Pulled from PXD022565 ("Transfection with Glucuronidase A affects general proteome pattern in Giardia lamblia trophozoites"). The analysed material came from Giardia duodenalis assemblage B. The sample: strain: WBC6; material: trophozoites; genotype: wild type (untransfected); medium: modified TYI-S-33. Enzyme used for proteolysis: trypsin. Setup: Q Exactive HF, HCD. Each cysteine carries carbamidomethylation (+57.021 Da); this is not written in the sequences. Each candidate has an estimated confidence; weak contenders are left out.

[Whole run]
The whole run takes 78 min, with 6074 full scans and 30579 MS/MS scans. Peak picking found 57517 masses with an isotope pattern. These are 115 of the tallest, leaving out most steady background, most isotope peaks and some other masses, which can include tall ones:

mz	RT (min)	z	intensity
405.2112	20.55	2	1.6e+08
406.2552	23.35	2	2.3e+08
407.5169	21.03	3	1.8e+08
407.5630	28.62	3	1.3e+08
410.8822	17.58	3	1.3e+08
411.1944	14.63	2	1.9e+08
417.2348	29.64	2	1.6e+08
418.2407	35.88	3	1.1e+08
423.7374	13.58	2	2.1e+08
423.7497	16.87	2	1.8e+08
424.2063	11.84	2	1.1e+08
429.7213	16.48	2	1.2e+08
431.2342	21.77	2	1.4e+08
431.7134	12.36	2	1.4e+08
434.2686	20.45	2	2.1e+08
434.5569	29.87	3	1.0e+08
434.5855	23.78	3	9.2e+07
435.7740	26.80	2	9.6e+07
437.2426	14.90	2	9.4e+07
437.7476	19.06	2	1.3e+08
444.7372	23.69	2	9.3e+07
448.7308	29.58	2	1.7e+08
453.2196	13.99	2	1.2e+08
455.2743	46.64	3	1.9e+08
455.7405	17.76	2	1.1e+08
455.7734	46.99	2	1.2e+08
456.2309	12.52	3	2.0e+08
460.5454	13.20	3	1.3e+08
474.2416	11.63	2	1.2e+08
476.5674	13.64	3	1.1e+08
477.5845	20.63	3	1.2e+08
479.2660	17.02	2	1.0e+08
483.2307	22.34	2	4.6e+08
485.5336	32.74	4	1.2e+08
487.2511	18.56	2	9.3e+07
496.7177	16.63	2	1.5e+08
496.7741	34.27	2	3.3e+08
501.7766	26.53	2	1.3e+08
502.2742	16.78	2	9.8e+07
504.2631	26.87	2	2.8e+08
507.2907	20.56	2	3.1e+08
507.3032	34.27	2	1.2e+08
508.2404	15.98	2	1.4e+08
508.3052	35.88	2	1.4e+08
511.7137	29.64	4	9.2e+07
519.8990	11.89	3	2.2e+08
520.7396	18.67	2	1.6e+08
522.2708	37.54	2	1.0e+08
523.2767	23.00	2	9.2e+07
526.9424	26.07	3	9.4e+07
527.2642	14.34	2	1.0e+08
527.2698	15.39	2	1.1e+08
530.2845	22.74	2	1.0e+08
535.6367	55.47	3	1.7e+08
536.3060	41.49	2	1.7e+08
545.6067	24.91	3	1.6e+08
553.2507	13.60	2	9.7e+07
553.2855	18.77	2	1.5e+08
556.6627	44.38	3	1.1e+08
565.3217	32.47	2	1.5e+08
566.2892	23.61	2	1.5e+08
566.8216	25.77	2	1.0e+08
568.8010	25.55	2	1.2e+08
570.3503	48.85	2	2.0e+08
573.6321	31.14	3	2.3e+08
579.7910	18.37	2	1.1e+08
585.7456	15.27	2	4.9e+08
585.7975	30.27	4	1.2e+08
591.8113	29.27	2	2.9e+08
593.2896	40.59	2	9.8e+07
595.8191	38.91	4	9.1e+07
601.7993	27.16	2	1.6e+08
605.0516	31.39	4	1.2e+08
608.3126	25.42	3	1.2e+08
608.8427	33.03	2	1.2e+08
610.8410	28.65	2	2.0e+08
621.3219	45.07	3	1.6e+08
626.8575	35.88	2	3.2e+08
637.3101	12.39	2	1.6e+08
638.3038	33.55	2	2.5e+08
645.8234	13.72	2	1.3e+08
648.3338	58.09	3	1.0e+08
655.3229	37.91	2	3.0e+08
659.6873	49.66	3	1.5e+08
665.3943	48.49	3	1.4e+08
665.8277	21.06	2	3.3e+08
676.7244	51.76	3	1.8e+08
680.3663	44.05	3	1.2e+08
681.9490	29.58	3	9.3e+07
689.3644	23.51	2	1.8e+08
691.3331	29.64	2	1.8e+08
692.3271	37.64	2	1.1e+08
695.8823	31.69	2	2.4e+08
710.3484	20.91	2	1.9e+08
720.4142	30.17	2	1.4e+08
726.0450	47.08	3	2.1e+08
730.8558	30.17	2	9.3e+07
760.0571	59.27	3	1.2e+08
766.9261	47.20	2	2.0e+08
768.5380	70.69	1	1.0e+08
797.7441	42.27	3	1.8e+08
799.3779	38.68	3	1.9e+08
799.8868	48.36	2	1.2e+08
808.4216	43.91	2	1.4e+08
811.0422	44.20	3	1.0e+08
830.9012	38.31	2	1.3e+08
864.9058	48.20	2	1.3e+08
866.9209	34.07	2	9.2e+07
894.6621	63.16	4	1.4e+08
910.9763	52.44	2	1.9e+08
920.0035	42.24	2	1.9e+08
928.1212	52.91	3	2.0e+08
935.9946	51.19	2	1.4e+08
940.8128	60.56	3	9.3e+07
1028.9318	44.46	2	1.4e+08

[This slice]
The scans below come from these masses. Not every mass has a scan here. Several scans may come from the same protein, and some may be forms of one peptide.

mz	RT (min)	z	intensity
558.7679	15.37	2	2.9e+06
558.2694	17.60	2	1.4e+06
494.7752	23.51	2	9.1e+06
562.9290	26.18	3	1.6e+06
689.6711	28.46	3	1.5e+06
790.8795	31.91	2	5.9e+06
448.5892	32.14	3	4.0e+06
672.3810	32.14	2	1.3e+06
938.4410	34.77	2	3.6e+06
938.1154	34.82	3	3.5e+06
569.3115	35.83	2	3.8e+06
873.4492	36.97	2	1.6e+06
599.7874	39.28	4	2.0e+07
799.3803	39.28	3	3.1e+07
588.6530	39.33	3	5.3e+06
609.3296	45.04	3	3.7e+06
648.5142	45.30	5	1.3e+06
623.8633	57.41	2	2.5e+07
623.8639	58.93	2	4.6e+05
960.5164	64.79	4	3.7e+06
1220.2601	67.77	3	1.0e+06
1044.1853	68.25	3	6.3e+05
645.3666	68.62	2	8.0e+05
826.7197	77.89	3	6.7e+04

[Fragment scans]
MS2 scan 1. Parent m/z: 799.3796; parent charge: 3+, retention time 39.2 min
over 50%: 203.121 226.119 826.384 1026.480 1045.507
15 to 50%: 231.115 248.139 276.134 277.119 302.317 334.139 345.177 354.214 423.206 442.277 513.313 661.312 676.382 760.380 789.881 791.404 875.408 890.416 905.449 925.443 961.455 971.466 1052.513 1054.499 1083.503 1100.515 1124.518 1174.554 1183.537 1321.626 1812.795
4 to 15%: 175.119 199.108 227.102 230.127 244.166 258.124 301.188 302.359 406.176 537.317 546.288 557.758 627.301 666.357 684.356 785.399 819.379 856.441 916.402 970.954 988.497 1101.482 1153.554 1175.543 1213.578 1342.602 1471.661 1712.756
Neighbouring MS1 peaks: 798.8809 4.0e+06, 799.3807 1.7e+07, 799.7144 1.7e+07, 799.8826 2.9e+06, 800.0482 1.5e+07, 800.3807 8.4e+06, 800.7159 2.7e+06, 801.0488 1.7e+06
Fragment matches:
537.32	y4
666.36	y5 +E
826.38	y6 +C
925.44	y7 +V
1054.50	y8 +E
1183.54	y9 +E
1712.76	y14
1026.48	y17^2+ +PEL
345.18	b3 +KTD
684.36	b6 +PEL
785.40	b7 +T
856.44	b8 +A
971.47	b9 +D
1100.52	b10 +E
1213.58	b11 +L
1471.66	b13 +EE
627.30	internal PELTAD
Proposed sequence: KTDPELTADELEEVCEAYRK, probability 99%
Likely co-fragmented peptide: MVPQKPLCCETFNDYAPLGR (3+), giving y1 175.12, b2 231.12, y4 442.28, y5 513.31, y7 791.40, y8 905.45, y9 1052.51, y10 1153.55, y15 1812.80

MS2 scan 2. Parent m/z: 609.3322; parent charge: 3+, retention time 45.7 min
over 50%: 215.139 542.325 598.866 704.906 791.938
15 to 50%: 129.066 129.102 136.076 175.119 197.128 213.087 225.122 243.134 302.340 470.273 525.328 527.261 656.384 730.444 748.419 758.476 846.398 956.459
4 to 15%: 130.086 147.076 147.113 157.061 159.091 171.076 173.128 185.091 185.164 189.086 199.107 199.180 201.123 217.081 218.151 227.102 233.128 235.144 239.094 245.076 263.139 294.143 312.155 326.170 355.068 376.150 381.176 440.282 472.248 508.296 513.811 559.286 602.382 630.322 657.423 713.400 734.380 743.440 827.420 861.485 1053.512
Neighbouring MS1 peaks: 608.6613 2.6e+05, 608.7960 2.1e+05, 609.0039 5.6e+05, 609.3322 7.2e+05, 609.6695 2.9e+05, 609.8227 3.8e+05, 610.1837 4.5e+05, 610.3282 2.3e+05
Fragment matches:
175.12	y1 +R
525.33	y4 +PRP
440.28	y8^2+
513.81	y9^2+ +F
542.33	y10^2+ +G
598.87	y11^2+ +I
656.38	y12^2+ +D
704.91	y13^2+ +P
748.42	y14^2+ +S
791.94	y15^2+ +S
243.13	b2 +EL
508.30	y4-NH3
225.12	b2-H2O
312.16	b3-H2O
215.14	a2
173.13	internal LS-CO
185.09	internal SP
201.12	internal LS
213.09	internal PD
326.17	internal PDI
Proposed sequence: ELSSPDIGFGLAIPRPR picked at isotope +1, probability 90%

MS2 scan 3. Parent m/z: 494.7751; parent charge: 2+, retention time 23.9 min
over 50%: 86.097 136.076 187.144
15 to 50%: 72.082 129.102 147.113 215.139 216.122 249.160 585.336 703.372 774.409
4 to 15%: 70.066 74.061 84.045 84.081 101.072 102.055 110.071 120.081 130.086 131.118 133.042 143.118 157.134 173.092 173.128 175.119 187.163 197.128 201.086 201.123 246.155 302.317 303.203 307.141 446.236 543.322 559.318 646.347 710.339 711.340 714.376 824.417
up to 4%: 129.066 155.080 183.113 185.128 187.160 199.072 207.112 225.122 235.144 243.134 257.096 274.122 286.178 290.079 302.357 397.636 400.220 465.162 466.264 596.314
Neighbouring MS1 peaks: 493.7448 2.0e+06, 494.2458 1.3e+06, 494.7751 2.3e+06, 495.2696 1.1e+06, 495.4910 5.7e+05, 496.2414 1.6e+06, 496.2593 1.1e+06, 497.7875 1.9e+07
Fragment matches:
175.12	y1 +R
246.16	y2 +A
446.24	y4 +AE
559.32	y5 +I
646.35	y6 +S
703.37	y7 +G
774.41	y8 +A
215.14	b2 +TL
286.18	b3 +A
197.13	b2-H2O
74.06	a1
187.14	a2
101.07	internal AG-CO
129.07	internal AG
157.13	internal LA-CO
173.09	internal AE-CO
173.13	internal SI-CO
183.11	internal SI-H2O
185.13	internal LA
201.09	internal AE
201.12	internal SI
84.05	imm. E-H2O
86.10	imm. L/I
102.06	imm. E
Proposed sequence: TLAGSIAEAR, probability 99%

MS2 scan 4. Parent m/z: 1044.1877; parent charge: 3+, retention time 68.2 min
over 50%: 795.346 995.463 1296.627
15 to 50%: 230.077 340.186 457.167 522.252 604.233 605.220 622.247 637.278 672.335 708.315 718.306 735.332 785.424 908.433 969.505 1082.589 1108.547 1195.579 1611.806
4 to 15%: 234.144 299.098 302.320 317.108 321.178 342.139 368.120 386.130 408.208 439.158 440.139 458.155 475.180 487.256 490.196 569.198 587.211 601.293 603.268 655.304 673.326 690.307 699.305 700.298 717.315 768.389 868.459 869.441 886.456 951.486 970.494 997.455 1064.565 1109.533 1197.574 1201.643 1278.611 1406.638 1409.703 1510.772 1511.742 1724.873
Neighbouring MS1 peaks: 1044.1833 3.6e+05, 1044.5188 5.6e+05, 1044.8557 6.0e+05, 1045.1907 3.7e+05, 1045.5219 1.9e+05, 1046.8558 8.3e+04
Fragment matches:
234.14	y2 +SK
321.18	y3 +S
408.21	y4 +S
522.25	y5 +N
637.28	y6 +D
708.32	y7 +A
795.35	y8 +S
908.43	y9 +L
995.46	y10 +S
1108.55	y11 +I
1195.58	y12 +S
1296.63	y13 +T
1409.70	y14 +I
1611.81	y16 +TT
230.08	b2 +DN
317.11	b3 +S
475.18	b5 +SA
622.25	b6 +F
735.33	b7 +L
690.31	y7-H2O
1278.61	y13-H2O
299.10	b3-H2O
386.13	b4-H2O
457.17	b5-H2O
458.16	b5-NH3
604.23	b6-H2O
605.22	b6-NH3
717.32	b7-H2O
718.31	b7-NH3
340.19	internal PLE
487.26	internal PLEF
672.34	internal PLEFNA
Proposed sequence: DNSSAFLPLEFNALTTITSISLSADNSSSK, probability 99%

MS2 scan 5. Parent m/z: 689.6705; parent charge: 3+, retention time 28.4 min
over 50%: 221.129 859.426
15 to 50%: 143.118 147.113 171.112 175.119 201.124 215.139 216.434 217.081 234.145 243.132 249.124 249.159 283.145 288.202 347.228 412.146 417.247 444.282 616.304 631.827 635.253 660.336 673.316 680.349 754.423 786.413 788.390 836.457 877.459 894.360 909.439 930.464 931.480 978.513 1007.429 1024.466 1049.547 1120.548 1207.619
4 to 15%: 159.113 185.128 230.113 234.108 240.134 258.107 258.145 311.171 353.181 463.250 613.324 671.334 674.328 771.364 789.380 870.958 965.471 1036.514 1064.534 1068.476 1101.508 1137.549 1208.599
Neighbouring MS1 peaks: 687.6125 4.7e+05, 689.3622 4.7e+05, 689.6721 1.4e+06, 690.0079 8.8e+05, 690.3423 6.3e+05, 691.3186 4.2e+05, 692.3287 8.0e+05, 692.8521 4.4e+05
Fragment matches:
175.12	y1 +R
288.20	y2 +L
417.25	y3 +E
660.34	y5 +NE
788.39	y6 +Q
859.43	y7 +A
930.46	y8 +A
217.08	b2 +TD
1024.47	b9
1137.55	b10 +L
1208.60	b11 +A
771.36	y6-NH3
1007.43	b9-NH3
Proposed sequence: TDLVTHNDQLAAQNEELR, probability 90%

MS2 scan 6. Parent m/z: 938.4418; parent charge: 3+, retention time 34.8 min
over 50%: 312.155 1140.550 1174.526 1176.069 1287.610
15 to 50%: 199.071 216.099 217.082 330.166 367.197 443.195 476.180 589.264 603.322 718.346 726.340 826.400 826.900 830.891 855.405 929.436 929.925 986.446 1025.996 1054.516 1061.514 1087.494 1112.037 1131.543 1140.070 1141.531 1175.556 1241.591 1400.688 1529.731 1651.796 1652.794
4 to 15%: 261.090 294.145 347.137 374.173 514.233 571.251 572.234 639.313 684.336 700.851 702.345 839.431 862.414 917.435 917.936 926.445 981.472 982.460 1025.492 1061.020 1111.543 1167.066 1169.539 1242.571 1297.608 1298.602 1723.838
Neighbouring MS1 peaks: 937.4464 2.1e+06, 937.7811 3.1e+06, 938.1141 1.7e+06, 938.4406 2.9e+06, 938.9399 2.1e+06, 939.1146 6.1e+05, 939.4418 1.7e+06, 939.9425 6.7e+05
Fragment matches:
639.31	y5
726.34	y6 +S
839.43	y7 +I
1054.52	y9 +NT
1169.54	y10 +D
1298.60	y11 +Q[+0.9840]
1652.79	y14 +PEK
826.90	y14^2+
1723.84	y15 +A
862.41	y15^2+
926.45	y16^2+ +Q
1026.00	y18^2+ +AQ
1061.51	y19^2+ +A
1112.04	y20^2+ +T
1140.55	y21^2+ +G
1176.07	y22^2+ +A
1241.59	y23^2+ +M
217.08	b2 +ES
330.17	b3 +L
589.26	b6 +MAG
374.17	y3-NH3
917.44	y16-H2O^2+
917.94	y16-NH3^2+
981.47	y17-H2O^2+
1131.54	y21-H2O^2+
1167.07	y22-H2O^2+
199.07	b2-H2O
312.16	b3-H2O
443.20	b4-H2O
514.23	b5-H2O
571.25	b6-H2O
1141.53	b12-H2O
216.10	internal NT
Proposed sequence: ESLMAGTAAQQAPEKQ[+0.9840]DNTISTFTDR picked at isotope +2, probability 85%

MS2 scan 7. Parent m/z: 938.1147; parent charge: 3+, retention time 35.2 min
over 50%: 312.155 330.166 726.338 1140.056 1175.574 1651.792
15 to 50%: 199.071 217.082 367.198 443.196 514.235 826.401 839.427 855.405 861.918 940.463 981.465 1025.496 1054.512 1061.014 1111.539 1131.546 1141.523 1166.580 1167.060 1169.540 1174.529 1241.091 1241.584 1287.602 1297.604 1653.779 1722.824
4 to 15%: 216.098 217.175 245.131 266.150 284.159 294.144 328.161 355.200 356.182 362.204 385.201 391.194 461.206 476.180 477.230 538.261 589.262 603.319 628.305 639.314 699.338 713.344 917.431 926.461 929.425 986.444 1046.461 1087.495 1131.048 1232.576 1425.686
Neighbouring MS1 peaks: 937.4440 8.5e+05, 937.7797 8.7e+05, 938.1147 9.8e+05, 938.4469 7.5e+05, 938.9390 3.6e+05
Fragment matches:
391.19	y3 +TDR
538.26	y4 +F
639.31	y5 +T
726.34	y6 +S
839.43	y7 +I
940.46	y8 +T
1054.51	y9 +N
1169.54	y10 +D
1297.60	y11 +Q
1425.69	y12 +K
713.34	y12^2+
1651.79	y14 +PE
826.40	y14^2+
1722.82	y15 +A
861.92	y15^2+
1025.50	y18^2+ +AQQ
1061.01	y19^2+ +A
1111.54	y20^2+ +T
1140.06	y21^2+ +G
1175.57	y22^2+ +A
1241.09	y23^2+ +M
217.08	b2 +ES
330.17	b3 +L
461.21	b4 +M
589.26	b6 +AG
986.44	b19^2+
917.43	y16-NH3^2+
981.47	y17-NH3^2+
1131.05	y21-H2O^2+
1131.55	y21-NH3^2+
1166.58	y22-H2O^2+
1167.06	y22-NH3^2+
1232.58	y23-NH3^2+
199.07	b2-H2O
312.16	b3-H2O
443.20	b4-H2O
514.24	b5-H2O
1141.52	b12-H2O
216.10	internal NT
245.13	internal LM
328.16	internal AQQ
355.20	internal PEK
1241.58	y23^2+ isotope
Proposed sequence: ESLMAGTAAQQAPEKQDNTISTFTDR picked at isotope +2, probability 99%

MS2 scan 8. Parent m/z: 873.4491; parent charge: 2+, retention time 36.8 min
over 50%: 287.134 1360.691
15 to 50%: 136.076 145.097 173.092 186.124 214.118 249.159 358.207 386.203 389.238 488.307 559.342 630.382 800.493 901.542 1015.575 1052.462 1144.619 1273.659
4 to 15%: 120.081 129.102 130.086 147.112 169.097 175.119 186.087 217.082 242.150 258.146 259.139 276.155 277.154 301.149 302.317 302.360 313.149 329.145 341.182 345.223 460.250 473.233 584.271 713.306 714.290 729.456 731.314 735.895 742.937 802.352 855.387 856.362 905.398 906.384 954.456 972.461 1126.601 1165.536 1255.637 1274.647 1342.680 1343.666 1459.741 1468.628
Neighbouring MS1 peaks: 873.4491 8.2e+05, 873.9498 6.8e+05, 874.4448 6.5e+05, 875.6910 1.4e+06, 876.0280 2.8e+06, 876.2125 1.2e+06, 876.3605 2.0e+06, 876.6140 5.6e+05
Fragment matches:
147.11	y1 +K
276.16	y2 +E
389.24	y3 +L
488.31	y4 +V
559.34	y5 +A
630.38	y6 +A
729.46	y7 +V
800.49	y8 +A
901.54	y9 +T
1015.58	y10 +N
1144.62	y11 +E
1273.66	y12 +E
1360.69	y13 +S
173.09	b2 +TA
287.13	b3 +N
386.20	b4 +V
473.23	b5 +S
731.31	b7 +EE
129.10	y1-H2O
130.09	y1-NH3
258.15	y2-H2O
1126.60	y11-H2O
1255.64	y12-H2O
1342.68	y13-H2O
1343.67	y13-NH3
584.27	b6-H2O
713.31	b7-H2O
714.29	b7-NH3
145.10	a2
259.14	a3
358.21	a4
186.09	internal AN
186.12	internal NV-CO
214.12	internal NV
217.08	internal SE
242.15	internal AVA
301.15	internal NVS
Proposed sequence: TANVSEENTAVAAVLEK, probability 99%

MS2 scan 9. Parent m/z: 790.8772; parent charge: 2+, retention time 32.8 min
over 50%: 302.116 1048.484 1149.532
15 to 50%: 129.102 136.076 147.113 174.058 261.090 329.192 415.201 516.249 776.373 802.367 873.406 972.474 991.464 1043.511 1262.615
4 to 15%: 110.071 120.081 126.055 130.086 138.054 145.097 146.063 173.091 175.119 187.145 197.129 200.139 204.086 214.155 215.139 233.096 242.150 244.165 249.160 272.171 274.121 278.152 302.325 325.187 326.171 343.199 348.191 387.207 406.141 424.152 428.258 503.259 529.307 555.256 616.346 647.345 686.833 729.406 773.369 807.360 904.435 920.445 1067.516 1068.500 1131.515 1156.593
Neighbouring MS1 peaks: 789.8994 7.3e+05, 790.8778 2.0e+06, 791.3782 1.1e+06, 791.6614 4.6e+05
Fragment matches:
175.12	y1 +R
503.26	y4 +QEA
802.37	y7 +PSD
873.41	y8 +A
972.47	y9 +V
1043.51	y10 +A
1156.59	y11 +L
261.09	b2 +EM
424.15	b3 +Y
406.14	b3-H2O
233.10	a2
242.15	internal AVA
348.19	internal YLA
136.08	imm. Y
Proposed sequence: EMYLAVAPSDQEAR picked at isotope +1, probability 90%

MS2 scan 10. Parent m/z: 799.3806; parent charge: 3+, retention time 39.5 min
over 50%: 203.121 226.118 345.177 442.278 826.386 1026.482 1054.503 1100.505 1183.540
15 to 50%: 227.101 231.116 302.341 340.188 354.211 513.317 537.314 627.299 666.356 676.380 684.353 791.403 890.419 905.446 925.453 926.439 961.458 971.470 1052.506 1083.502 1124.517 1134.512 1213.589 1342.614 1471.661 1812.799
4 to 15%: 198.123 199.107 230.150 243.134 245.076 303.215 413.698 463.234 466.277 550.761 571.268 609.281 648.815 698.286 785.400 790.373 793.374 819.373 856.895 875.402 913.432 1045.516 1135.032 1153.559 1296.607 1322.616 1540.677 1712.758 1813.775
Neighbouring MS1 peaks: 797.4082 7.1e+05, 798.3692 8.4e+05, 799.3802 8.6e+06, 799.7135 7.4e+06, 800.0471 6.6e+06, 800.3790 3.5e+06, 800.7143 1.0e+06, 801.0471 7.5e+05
Same precursor as scan 1 and at about the same time. The peaks in common include that scan's y4, y5, y6, y7, y8, y9, y14 and y17^2+.
Fragment matches:
303.22	y2 +RK
466.28	y3 +Y
537.31	y4 +A
666.36	y5 +E
826.39	y6 +C
413.70	y6^2+
925.45	y7 +V
463.23	y7^2+
1054.50	y8 +E
1183.54	y9 +E
1296.61	y10 +L
648.82	y10^2+
1540.68	y12 +DE
1712.76	y14 +TA
856.90	y14^2+
913.43	y15^2+ +L
1026.48	y17^2+ +PE
1134.51	y19^2+ +TD
230.15	b2 +KT
345.18	b3 +D
571.27	b5 +PE
684.35	b6 +L
785.40	b7 +T
971.47	b9 +AD
1100.51	b10 +E
550.76	b10^2+
1213.59	b11 +L
1342.61	b12 +E
1471.66	b13 +E
1083.50	b10-NH3
793.37	precursor-H2O^3+
199.11	internal PE-CO
227.10	internal PE
243.13	internal EL
245.08	internal DE
340.19	internal PEL
627.30	internal PELTAD
Proposed sequence: KTDPELTADELEEVCEAYRK, probability 99%

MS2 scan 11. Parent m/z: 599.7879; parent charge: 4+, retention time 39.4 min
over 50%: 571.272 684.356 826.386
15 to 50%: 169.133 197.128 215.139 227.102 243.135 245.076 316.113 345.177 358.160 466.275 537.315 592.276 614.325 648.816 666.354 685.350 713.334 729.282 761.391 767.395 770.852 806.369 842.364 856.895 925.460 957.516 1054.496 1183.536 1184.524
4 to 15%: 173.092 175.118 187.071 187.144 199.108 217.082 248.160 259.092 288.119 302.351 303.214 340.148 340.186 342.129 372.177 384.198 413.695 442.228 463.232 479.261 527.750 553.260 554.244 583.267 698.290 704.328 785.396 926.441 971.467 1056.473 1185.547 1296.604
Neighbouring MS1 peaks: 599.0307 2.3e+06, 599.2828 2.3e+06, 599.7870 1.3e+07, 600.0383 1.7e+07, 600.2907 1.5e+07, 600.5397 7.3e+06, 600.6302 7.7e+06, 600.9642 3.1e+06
The same neutral mass as scan 10, in a different charge state and at about the same time. Shared peaks include scan 10's y6, y6^2+, y7, y7^2+, y8, y9, y10^2+ and y14^2+.
Fragment matches:
303.21	y2 +RK
466.28	y3 +Y
537.32	y4 +A
666.35	y5 +E
826.39	y6 +C
413.70	y6^2+
925.46	y7 +V
463.23	y7^2+
1054.50	y8 +E
527.75	y8^2+
1183.54	y9 +E
592.28	y9^2+
648.82	y10^2+ +L
713.33	y11^2+ +E
770.85	y12^2+ +D
806.37	y13^2+ +A
856.90	y14^2+ +T
345.18	b3 +KTD
173.09	b3^2+
442.23	b4 +P
571.27	b5 +E
684.36	b6 +L
785.40	b7 +T
971.47	b9 +AD
583.27	y9-H2O^2+
704.33	y11-H2O^2+
553.26	b5-H2O
554.24	b5-NH3
767.40	b7-H2O
384.20	b7-H2O^2+
187.07	internal AD
187.14	internal LT-CO
197.13	internal LT-H2O
199.11	internal PE-CO
215.14	internal LT
217.08	internal TD
227.10	internal PE
243.14	internal EL
245.08	internal DE
259.09	internal EE
288.12	internal TAD
316.11	internal ADE
340.15	internal DEL-H2O
340.19	internal PEL
342.13	internal DPE
358.16	internal DEL
372.18	internal ELE
Proposed sequence: KTDPELTADELEEVCEAYRK, probability 99%
Likely co-fragmented peptide: AHMTACGLPVFPQVDR (3+), giving y1 175.12, y5 614.33, b7 729.28, y6 761.39, b8 842.36, y8 957.52, b11 1185.55

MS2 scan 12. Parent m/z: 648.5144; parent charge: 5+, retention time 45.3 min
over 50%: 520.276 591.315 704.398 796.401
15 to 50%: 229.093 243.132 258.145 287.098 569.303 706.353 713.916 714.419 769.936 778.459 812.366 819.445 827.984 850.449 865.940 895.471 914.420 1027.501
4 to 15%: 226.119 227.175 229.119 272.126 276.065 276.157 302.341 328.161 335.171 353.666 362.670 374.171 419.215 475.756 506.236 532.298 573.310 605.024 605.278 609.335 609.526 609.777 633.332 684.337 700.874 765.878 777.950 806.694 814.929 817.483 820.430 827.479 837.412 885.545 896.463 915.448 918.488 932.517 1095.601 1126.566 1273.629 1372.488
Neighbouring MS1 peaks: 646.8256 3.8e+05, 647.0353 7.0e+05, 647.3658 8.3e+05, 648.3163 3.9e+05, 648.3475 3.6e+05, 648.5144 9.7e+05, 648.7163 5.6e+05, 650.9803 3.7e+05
Fragment matches:
276.16	y2 +EK
520.28	y4 +PF
591.32	y5 +A
704.40	y6 +I
918.49	y8 +DV
362.67	b7^2+
837.41	b8 +L
419.22	b8^2+
475.76	b9^2+ +I
532.30	b10^2+ +L
812.37	b21^3+
258.15	y2-H2O
573.31	y5-H2O
226.12	b2-NH3
353.67	b7-H2O^2+
374.17	internal PFE
Proposed sequence: NKDGHTALILAACYDHHEICDVIAPFEK picked at isotope +1, probability 90%

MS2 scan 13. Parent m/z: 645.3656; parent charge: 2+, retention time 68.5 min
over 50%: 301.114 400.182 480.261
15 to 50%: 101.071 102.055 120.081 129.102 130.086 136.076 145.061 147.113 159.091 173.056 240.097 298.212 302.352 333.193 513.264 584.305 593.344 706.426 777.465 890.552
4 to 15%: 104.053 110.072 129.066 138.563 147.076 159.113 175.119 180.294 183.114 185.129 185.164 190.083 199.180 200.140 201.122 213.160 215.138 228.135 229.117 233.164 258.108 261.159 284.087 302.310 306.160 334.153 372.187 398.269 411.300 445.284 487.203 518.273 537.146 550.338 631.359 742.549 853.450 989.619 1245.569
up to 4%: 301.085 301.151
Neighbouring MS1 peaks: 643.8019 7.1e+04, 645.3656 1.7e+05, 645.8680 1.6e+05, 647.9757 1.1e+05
Fragment matches:
147.11	y1 +K
333.19	y2 +W
480.26	y3 +F
593.34	y4 +I
706.43	y5 +L
777.47	y6 +A
890.55	y7 +L
989.62	y8 +V
173.06	b1 +[+43.0058]-E
301.11	b2 +Q
400.18	b3 +V
513.26	b4 +L
584.31	b5 +A
129.10	y1-H2O
130.09	y1-NH3
284.09	b2-NH3
145.06	a1
372.19	a3
185.13	internal LA
185.16	internal VL-CO
200.14	internal QV-CO
213.16	internal VL
228.14	internal QV
233.16	internal IF-CO
261.16	internal IF
298.21	internal LAL
306.16	internal FW-CO
334.15	internal FW
411.30	internal LALI
445.28	internal ALIF
101.07	imm. Q
102.06	imm. E
120.08	imm. F
159.09	imm. W
Proposed sequence: [+43.0058]-EQVLALIFWK, probability 90%

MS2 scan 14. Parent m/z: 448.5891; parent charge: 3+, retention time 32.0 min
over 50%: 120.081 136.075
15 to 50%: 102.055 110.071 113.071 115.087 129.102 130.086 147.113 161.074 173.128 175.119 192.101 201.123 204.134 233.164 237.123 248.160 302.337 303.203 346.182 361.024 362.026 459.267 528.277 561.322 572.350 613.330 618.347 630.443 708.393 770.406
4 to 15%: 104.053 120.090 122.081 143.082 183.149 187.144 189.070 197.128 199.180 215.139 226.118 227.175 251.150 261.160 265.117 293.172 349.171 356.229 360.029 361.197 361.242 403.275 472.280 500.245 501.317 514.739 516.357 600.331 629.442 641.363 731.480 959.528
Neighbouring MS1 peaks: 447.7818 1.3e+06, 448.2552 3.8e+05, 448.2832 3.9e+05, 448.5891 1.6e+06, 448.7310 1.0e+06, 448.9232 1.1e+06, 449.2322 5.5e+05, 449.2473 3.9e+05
Fragment matches:
147.11	y1 +K
248.16	y2 +T
361.24	y3 +L
618.35	y5 +EQ
143.08	b2 +AA
500.25	b5 +NKD
613.33	b6 +L
129.10	y1-H2O
130.09	y1-NH3
472.28	y4-NH3
600.33	y5-H2O
115.09	a2
102.06	imm. E
Proposed sequence: AANKDLIEQLTK, probability 99%
Likely co-fragmented peptide: LREEIEILNGR (3+), giving y1 175.12, y3 346.18, y4 459.27, b4 528.28, y5 572.35, b5 641.36, b6 770.41

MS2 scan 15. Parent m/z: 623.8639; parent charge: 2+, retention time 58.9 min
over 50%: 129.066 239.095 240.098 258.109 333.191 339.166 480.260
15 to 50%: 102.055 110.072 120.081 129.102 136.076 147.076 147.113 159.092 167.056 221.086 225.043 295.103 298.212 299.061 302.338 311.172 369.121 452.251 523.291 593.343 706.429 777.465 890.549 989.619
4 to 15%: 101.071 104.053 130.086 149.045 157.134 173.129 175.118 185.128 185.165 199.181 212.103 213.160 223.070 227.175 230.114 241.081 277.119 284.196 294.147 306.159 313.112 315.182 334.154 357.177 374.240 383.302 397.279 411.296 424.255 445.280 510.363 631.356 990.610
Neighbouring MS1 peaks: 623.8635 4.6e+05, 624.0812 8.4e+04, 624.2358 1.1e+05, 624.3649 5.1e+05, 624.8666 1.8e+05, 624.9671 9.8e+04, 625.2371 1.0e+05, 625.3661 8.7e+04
Against scan 13, the neutral mass is about 43.00 Da lighter. Shared peaks include scan 13's y1, y2, y3, y4, y5, y6, y7 and y8. Moved by the same mass: scan 13's b2 to 258.11, b3 to 357.18.
Fragment matches:
147.11	y1 +K
333.19	y2 +W
480.26	y3 +F
593.34	y4 +I
706.43	y5 +L
777.47	y6 +A
890.55	y7 +L
989.62	y8 +V
258.11	b2 +EQ
357.18	b3 +V
129.10	y1-H2O
130.09	y1-NH3
315.18	y2-H2O
240.10	b2-H2O
241.08	b2-NH3
339.17	b3-H2O
452.25	b4-H2O
523.29	b5-H2O
102.06	a1
230.11	a2
157.13	internal LA-CO
185.13	internal LA
185.17	internal VL-CO
199.18	internal LI-CO
213.16	internal VL
227.18	internal LI
284.20	internal VLA
298.21	internal LAL
306.16	internal FW-CO
334.15	internal FW
397.28	internal VLAL
411.30	internal LALI
445.28	internal ALIF
101.07	imm. Q
120.08	imm. F
159.09	imm. W
Proposed sequence: EQVLALIFWK, probability 99%

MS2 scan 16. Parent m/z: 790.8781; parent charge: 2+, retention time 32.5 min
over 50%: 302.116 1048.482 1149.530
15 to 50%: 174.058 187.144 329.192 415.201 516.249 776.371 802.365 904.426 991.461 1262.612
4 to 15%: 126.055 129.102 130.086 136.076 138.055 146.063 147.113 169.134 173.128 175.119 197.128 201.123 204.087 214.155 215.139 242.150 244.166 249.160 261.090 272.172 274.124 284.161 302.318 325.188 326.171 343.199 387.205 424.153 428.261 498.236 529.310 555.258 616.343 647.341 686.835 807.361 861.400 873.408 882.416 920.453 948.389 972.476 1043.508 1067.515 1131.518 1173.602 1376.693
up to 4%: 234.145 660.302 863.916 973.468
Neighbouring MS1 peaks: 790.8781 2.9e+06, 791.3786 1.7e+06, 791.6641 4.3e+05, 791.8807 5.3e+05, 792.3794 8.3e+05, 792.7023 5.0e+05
Fragment matches:
147.11	y1 +K
234.15	y2 +S
647.34	y7
807.36	y8 +C
920.45	y9 +L
1067.52	y10 +F
129.10	y1-H2O
130.09	y1-NH3
Proposed sequence: N[+0.9840]GNNIFLCGPTGTSK, probability 35%; or NGNNIFLCGPTGTSK picked at isotope +1, probability 20%; or NGN[+0.9840]NIFLCGPTGTSK, probability 5%; or NGNN[+0.9840]IFLCGPTGTSK, probability 5%
The extra dalton could be deamidation or an isotope peak.

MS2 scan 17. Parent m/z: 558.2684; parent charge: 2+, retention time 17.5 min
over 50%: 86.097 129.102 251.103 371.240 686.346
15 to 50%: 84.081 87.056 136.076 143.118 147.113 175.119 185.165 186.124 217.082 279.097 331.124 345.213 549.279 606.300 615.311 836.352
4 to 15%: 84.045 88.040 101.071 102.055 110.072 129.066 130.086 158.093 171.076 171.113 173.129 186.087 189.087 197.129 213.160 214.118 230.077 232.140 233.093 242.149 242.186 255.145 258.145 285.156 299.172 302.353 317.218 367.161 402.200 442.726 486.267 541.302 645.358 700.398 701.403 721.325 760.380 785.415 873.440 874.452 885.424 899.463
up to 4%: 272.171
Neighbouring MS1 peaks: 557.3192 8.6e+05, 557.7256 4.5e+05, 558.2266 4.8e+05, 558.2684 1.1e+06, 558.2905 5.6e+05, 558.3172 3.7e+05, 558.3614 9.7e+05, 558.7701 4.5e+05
Fragment matches:
175.12	y1 +R
371.24	y3 +PV
486.27	y4 +D
615.31	y5 +E
686.35	y6 +A
785.42	y7 +V
899.46	y8 +N
217.08	b2 +TD
331.12	b3 +N
158.09	y1-NH3
189.09	a2
285.16	internal NVA
84.05	imm. E-H2O
87.06	imm. N
88.04	imm. D
102.06	imm. E
Proposed sequence: TDNVAEDPVR, probability 99%
Likely co-fragmented peptide: DYDDGPGYGR (2+), giving y2 232.14, b2 279.10, y5 549.28, y6 606.30, y7 721.33, y8 836.35

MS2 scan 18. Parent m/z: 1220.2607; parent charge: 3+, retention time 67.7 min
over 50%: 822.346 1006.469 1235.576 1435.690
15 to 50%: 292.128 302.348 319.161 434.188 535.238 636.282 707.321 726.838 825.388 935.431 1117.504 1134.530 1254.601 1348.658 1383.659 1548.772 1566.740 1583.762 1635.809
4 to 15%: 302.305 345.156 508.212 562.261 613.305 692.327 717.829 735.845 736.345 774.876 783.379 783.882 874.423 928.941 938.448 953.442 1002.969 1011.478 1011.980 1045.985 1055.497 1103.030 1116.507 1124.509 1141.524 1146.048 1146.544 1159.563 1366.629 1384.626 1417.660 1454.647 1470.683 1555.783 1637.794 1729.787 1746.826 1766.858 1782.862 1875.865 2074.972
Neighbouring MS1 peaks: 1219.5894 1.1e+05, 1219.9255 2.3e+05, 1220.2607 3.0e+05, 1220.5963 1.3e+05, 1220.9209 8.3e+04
Fragment matches:
319.16	y3 +GDK
434.19	y4 +D
535.24	y5 +T
636.28	y6 +T
707.32	y7 +A
822.35	y8 +D
935.43	y9 +L
1006.47	y10 +A
1134.53	y11 +Q
1235.58	y12 +T
1348.66	y13 +I
1435.69	y14 +S
1548.77	y15 +L
1635.81	y16 +S
1782.86	y17 +F
613.31	b5
825.39	b7 +PD
953.44	b9 +GA
1141.52	b11 +ST
1254.60	b12 +I
1383.66	b13 +E
692.33	b13^2+
1470.68	b14 +S
735.85	b14^2+
1583.76	b15 +I
1746.83	b16 +Y
1011.48	b18^2+ +QF
345.16	y7-H2O^2+
1116.51	y11-H2O
1117.50	y11-NH3
562.26	b11-H2O^2+
1366.63	b13-NH3
726.84	b14-H2O^2+
1566.74	b15-NH3
783.38	b15-H2O^2+
1729.79	b16-NH3
928.94	b17-H2O^2+
1002.97	b18-NH3^2+
1045.99	b19-H2O^2+
1103.03	b20-NH3^2+
1146.05	b21-H2O^2+
1146.54	b21-NH3^2+
292.13	internal YQ
736.35	b14^2+ isotope
783.88	b15-H2O^2+ isotope
1011.98	b18^2+ isotope
Proposed sequence: QAEQRPDGASTIESIYQFSLSITQALDATTDGDK picked at isotope +2, probability 80%; or QAEQRPDGASTIESIYQ[+0.9840]FSLSITQALDATTDGDK picked at isotope +1, probability 15%
The extra dalton could be deamidation or an isotope peak.

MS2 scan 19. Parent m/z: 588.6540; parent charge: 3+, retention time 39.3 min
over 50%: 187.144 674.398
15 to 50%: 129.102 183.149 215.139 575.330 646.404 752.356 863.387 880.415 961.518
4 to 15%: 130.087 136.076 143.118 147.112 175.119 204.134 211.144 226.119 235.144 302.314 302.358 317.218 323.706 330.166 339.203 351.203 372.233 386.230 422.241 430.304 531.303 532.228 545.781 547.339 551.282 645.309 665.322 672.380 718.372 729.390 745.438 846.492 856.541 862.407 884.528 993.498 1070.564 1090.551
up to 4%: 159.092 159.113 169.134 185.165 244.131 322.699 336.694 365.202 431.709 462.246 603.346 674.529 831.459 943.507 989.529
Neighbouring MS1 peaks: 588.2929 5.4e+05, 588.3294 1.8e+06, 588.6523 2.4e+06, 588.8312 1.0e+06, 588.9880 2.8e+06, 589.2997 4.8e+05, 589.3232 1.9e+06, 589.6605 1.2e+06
Fragment matches:
147.11	y1 +K
351.20	y3 +GF
422.24	y4 +A
551.28	y5 +E
665.32	y6 +N
752.36	y7 +S
880.42	y8 +Q
993.50	y9 +I
1090.55	y10 +P
545.78	y10^2+
462.25	b4
575.33	b5 +L
674.40	b6 +V
386.23	b7^2+ +P
884.53	b8 +I
129.10	y1-H2O
130.09	y1-NH3
862.41	y8-H2O
863.39	y8-NH3
431.71	y8-H2O^2+
547.34	a5
646.40	a6
856.54	a8
339.20	internal PIQ
Proposed sequence: GRFTLVPIQSNEAGFK, probability 99%
Likely co-fragmented peptide: TLDTSDLLLGK (2+), giving y2 204.13, b2 215.14, y3 317.22, b3 330.17, y4 430.30, y8 846.49, y9 961.52

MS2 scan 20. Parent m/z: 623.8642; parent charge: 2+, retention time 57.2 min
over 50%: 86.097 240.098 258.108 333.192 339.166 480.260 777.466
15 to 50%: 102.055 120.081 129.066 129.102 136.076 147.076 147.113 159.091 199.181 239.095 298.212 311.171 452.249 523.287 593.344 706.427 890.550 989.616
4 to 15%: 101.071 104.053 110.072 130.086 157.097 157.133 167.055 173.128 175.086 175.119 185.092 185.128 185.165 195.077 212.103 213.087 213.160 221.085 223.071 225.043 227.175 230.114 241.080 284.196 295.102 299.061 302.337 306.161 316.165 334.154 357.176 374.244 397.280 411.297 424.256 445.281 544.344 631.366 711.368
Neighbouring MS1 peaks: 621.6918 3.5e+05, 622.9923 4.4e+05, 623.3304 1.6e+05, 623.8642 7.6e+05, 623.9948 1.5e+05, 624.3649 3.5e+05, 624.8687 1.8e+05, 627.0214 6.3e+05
Same precursor as scan 15, but 2 min earlier. Recurring here: scan 15's y1, y2, y3, y4, y5, y6, y7 and y8.
Fragment matches:
147.11	y1 +K
333.19	y2 +W
480.26	y3 +F
593.34	y4 +I
706.43	y5 +L
777.47	y6 +A
890.55	y7 +L
989.62	y8 +V
258.11	b2 +EQ
357.18	b3 +V
129.10	y1-H2O
130.09	y1-NH3
316.17	y2-NH3
240.10	b2-H2O
241.08	b2-NH3
339.17	b3-H2O
452.25	b4-H2O
523.29	b5-H2O
102.06	a1
230.11	a2
157.13	internal LA-CO
185.13	internal LA
185.17	internal VL-CO
199.18	internal LI-CO
213.16	internal VL
227.18	internal LI
284.20	internal VLA
298.21	internal LAL
306.16	internal FW-CO
334.15	internal FW
374.24	internal LIF
397.28	internal VLAL
411.30	internal LALI
445.28	internal ALIF
86.10	imm. L/I
101.07	imm. Q
120.08	imm. F
159.09	imm. W
Proposed sequence: EQVLALIFWK, probability 99%

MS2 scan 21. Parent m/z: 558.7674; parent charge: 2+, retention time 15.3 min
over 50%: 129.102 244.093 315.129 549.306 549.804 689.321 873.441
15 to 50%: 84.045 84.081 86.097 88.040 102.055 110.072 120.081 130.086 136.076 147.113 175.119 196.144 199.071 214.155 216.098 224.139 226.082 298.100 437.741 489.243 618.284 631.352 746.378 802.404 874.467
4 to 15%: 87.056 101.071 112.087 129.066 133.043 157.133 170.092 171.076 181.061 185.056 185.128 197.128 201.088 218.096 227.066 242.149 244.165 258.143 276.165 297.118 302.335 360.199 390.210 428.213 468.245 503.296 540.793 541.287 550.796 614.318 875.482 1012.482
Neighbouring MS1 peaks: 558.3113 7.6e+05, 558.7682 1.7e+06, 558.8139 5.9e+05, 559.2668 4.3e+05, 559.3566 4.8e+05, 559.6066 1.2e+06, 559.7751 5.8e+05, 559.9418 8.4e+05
Fragment matches:
175.12	y1 +R
360.20	y3 +AN
489.24	y4 +E
618.28	y5 +E
689.32	y6 +A
802.40	y7 +I
873.44	y8 +A
244.09	b2 +NE
315.13	b3 +A
428.21	b4 +I
226.08	b2-H2O
227.07	b2-NH3
297.12	b3-H2O
298.10	b3-NH3
87.06	a1
216.10	a2
157.13	internal AI-CO
185.13	internal AI
201.09	internal EA
84.05	imm. E-H2O
86.10	imm. L/I
102.06	imm. E
112.09	imm. R-NH3
Proposed sequence: NEAIAEEANR, probability 99%

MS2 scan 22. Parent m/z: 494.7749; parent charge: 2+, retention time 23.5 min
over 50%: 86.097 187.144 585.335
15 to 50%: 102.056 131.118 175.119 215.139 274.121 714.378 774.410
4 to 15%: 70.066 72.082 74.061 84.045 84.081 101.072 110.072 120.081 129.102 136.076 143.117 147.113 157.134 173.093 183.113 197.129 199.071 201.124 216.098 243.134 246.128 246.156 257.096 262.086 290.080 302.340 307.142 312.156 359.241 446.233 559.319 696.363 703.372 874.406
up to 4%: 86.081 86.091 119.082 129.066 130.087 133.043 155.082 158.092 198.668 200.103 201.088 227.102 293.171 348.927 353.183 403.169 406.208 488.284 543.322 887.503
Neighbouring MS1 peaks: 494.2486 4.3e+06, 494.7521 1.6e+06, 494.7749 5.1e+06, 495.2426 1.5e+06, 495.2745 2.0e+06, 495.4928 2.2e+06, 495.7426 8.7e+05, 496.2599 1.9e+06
The same precursor as scan 3 and at about the same time. Shared peaks include scan 3's b2, y1, y2, y4, y5, y7 and y8.
Fragment matches:
175.12	y1 +R
246.16	y2 +A
446.23	y4 +AE
559.32	y5 +I
703.37	y7 +GS
774.41	y8 +A
215.14	b2 +TL
158.09	y1-NH3
197.13	b2-H2O
74.06	a1
187.14	a2
101.07	internal AG-CO
129.07	internal AG
173.09	internal AE-CO
183.11	internal SI-H2O
201.09	internal AE
201.12	internal SI
216.10	internal AGS
84.05	imm. E-H2O
86.10	imm. L/I
102.06	imm. E
Proposed sequence: TLAGSIAEAR, probability 99%
Likely co-fragmented peptide: LCEPELAR (2+), giving b2 274.12, y3 359.24, y4 488.28, y5 585.34, y6 714.38, y7 874.41

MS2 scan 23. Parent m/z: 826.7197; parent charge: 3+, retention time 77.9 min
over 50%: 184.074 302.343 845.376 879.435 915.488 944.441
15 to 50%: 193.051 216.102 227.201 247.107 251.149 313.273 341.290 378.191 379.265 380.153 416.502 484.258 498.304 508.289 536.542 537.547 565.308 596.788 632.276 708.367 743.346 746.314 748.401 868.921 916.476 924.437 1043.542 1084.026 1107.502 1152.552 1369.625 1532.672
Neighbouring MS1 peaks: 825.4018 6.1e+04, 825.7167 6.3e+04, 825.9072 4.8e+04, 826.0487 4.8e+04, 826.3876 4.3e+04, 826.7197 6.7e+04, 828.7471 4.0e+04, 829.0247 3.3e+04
Fragment matches: none made
Proposed sequence: no reliable match

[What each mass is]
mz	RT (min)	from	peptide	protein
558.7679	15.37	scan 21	NEAIAEEANR	-
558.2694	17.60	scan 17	TDNVAEDPVR	-
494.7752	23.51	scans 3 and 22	TLAGSIAEAR	-
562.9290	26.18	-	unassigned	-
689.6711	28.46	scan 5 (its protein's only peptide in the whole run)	TDLVTHNDQLAAQNEELR	Dynein regulatory complex protein 1 (A0A132NQI1) (rests on one peptide)
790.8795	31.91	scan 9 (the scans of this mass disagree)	EMYLAVAPSDQEAR picked at isotope +1	-
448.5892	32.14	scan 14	AANKDLIEQLTK	-
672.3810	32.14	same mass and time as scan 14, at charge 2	AANKDLIEQLTK	-
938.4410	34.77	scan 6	ESLMAGTAAQQAPEKQ[+0.9840]DNTISTFTDR picked at isotope +2	-
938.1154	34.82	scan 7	ESLMAGTAAQQAPEKQDNTISTFTDR picked at isotope +2	-
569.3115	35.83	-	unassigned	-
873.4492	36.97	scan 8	TANVSEENTAVAAVLEK	-
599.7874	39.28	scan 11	KTDPELTADELEEVCEAYRK	-
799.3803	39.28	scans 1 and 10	KTDPELTADELEEVCEAYRK	-
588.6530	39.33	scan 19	GRFTLVPIQSNEAGFK	-
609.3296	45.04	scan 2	ELSSPDIGFGLAIPRPR picked at isotope +1	-
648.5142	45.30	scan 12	NKDGHTALILAACYDHHEICDVIAPFEK picked at isotope +1	-
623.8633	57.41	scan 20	EQVLALIFWK	-
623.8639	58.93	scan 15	EQVLALIFWK	-
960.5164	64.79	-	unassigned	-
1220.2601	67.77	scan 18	QAEQRPDGASTIESIYQFSLSITQALDATTDGDK picked at isotope +2 (uncertain)	-
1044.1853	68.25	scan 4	DNSSAFLPLEFNALTTITSISLSADNSSSK	-
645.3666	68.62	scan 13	[+43.0058]-EQVLALIFWK	-
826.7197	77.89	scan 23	unassigned	-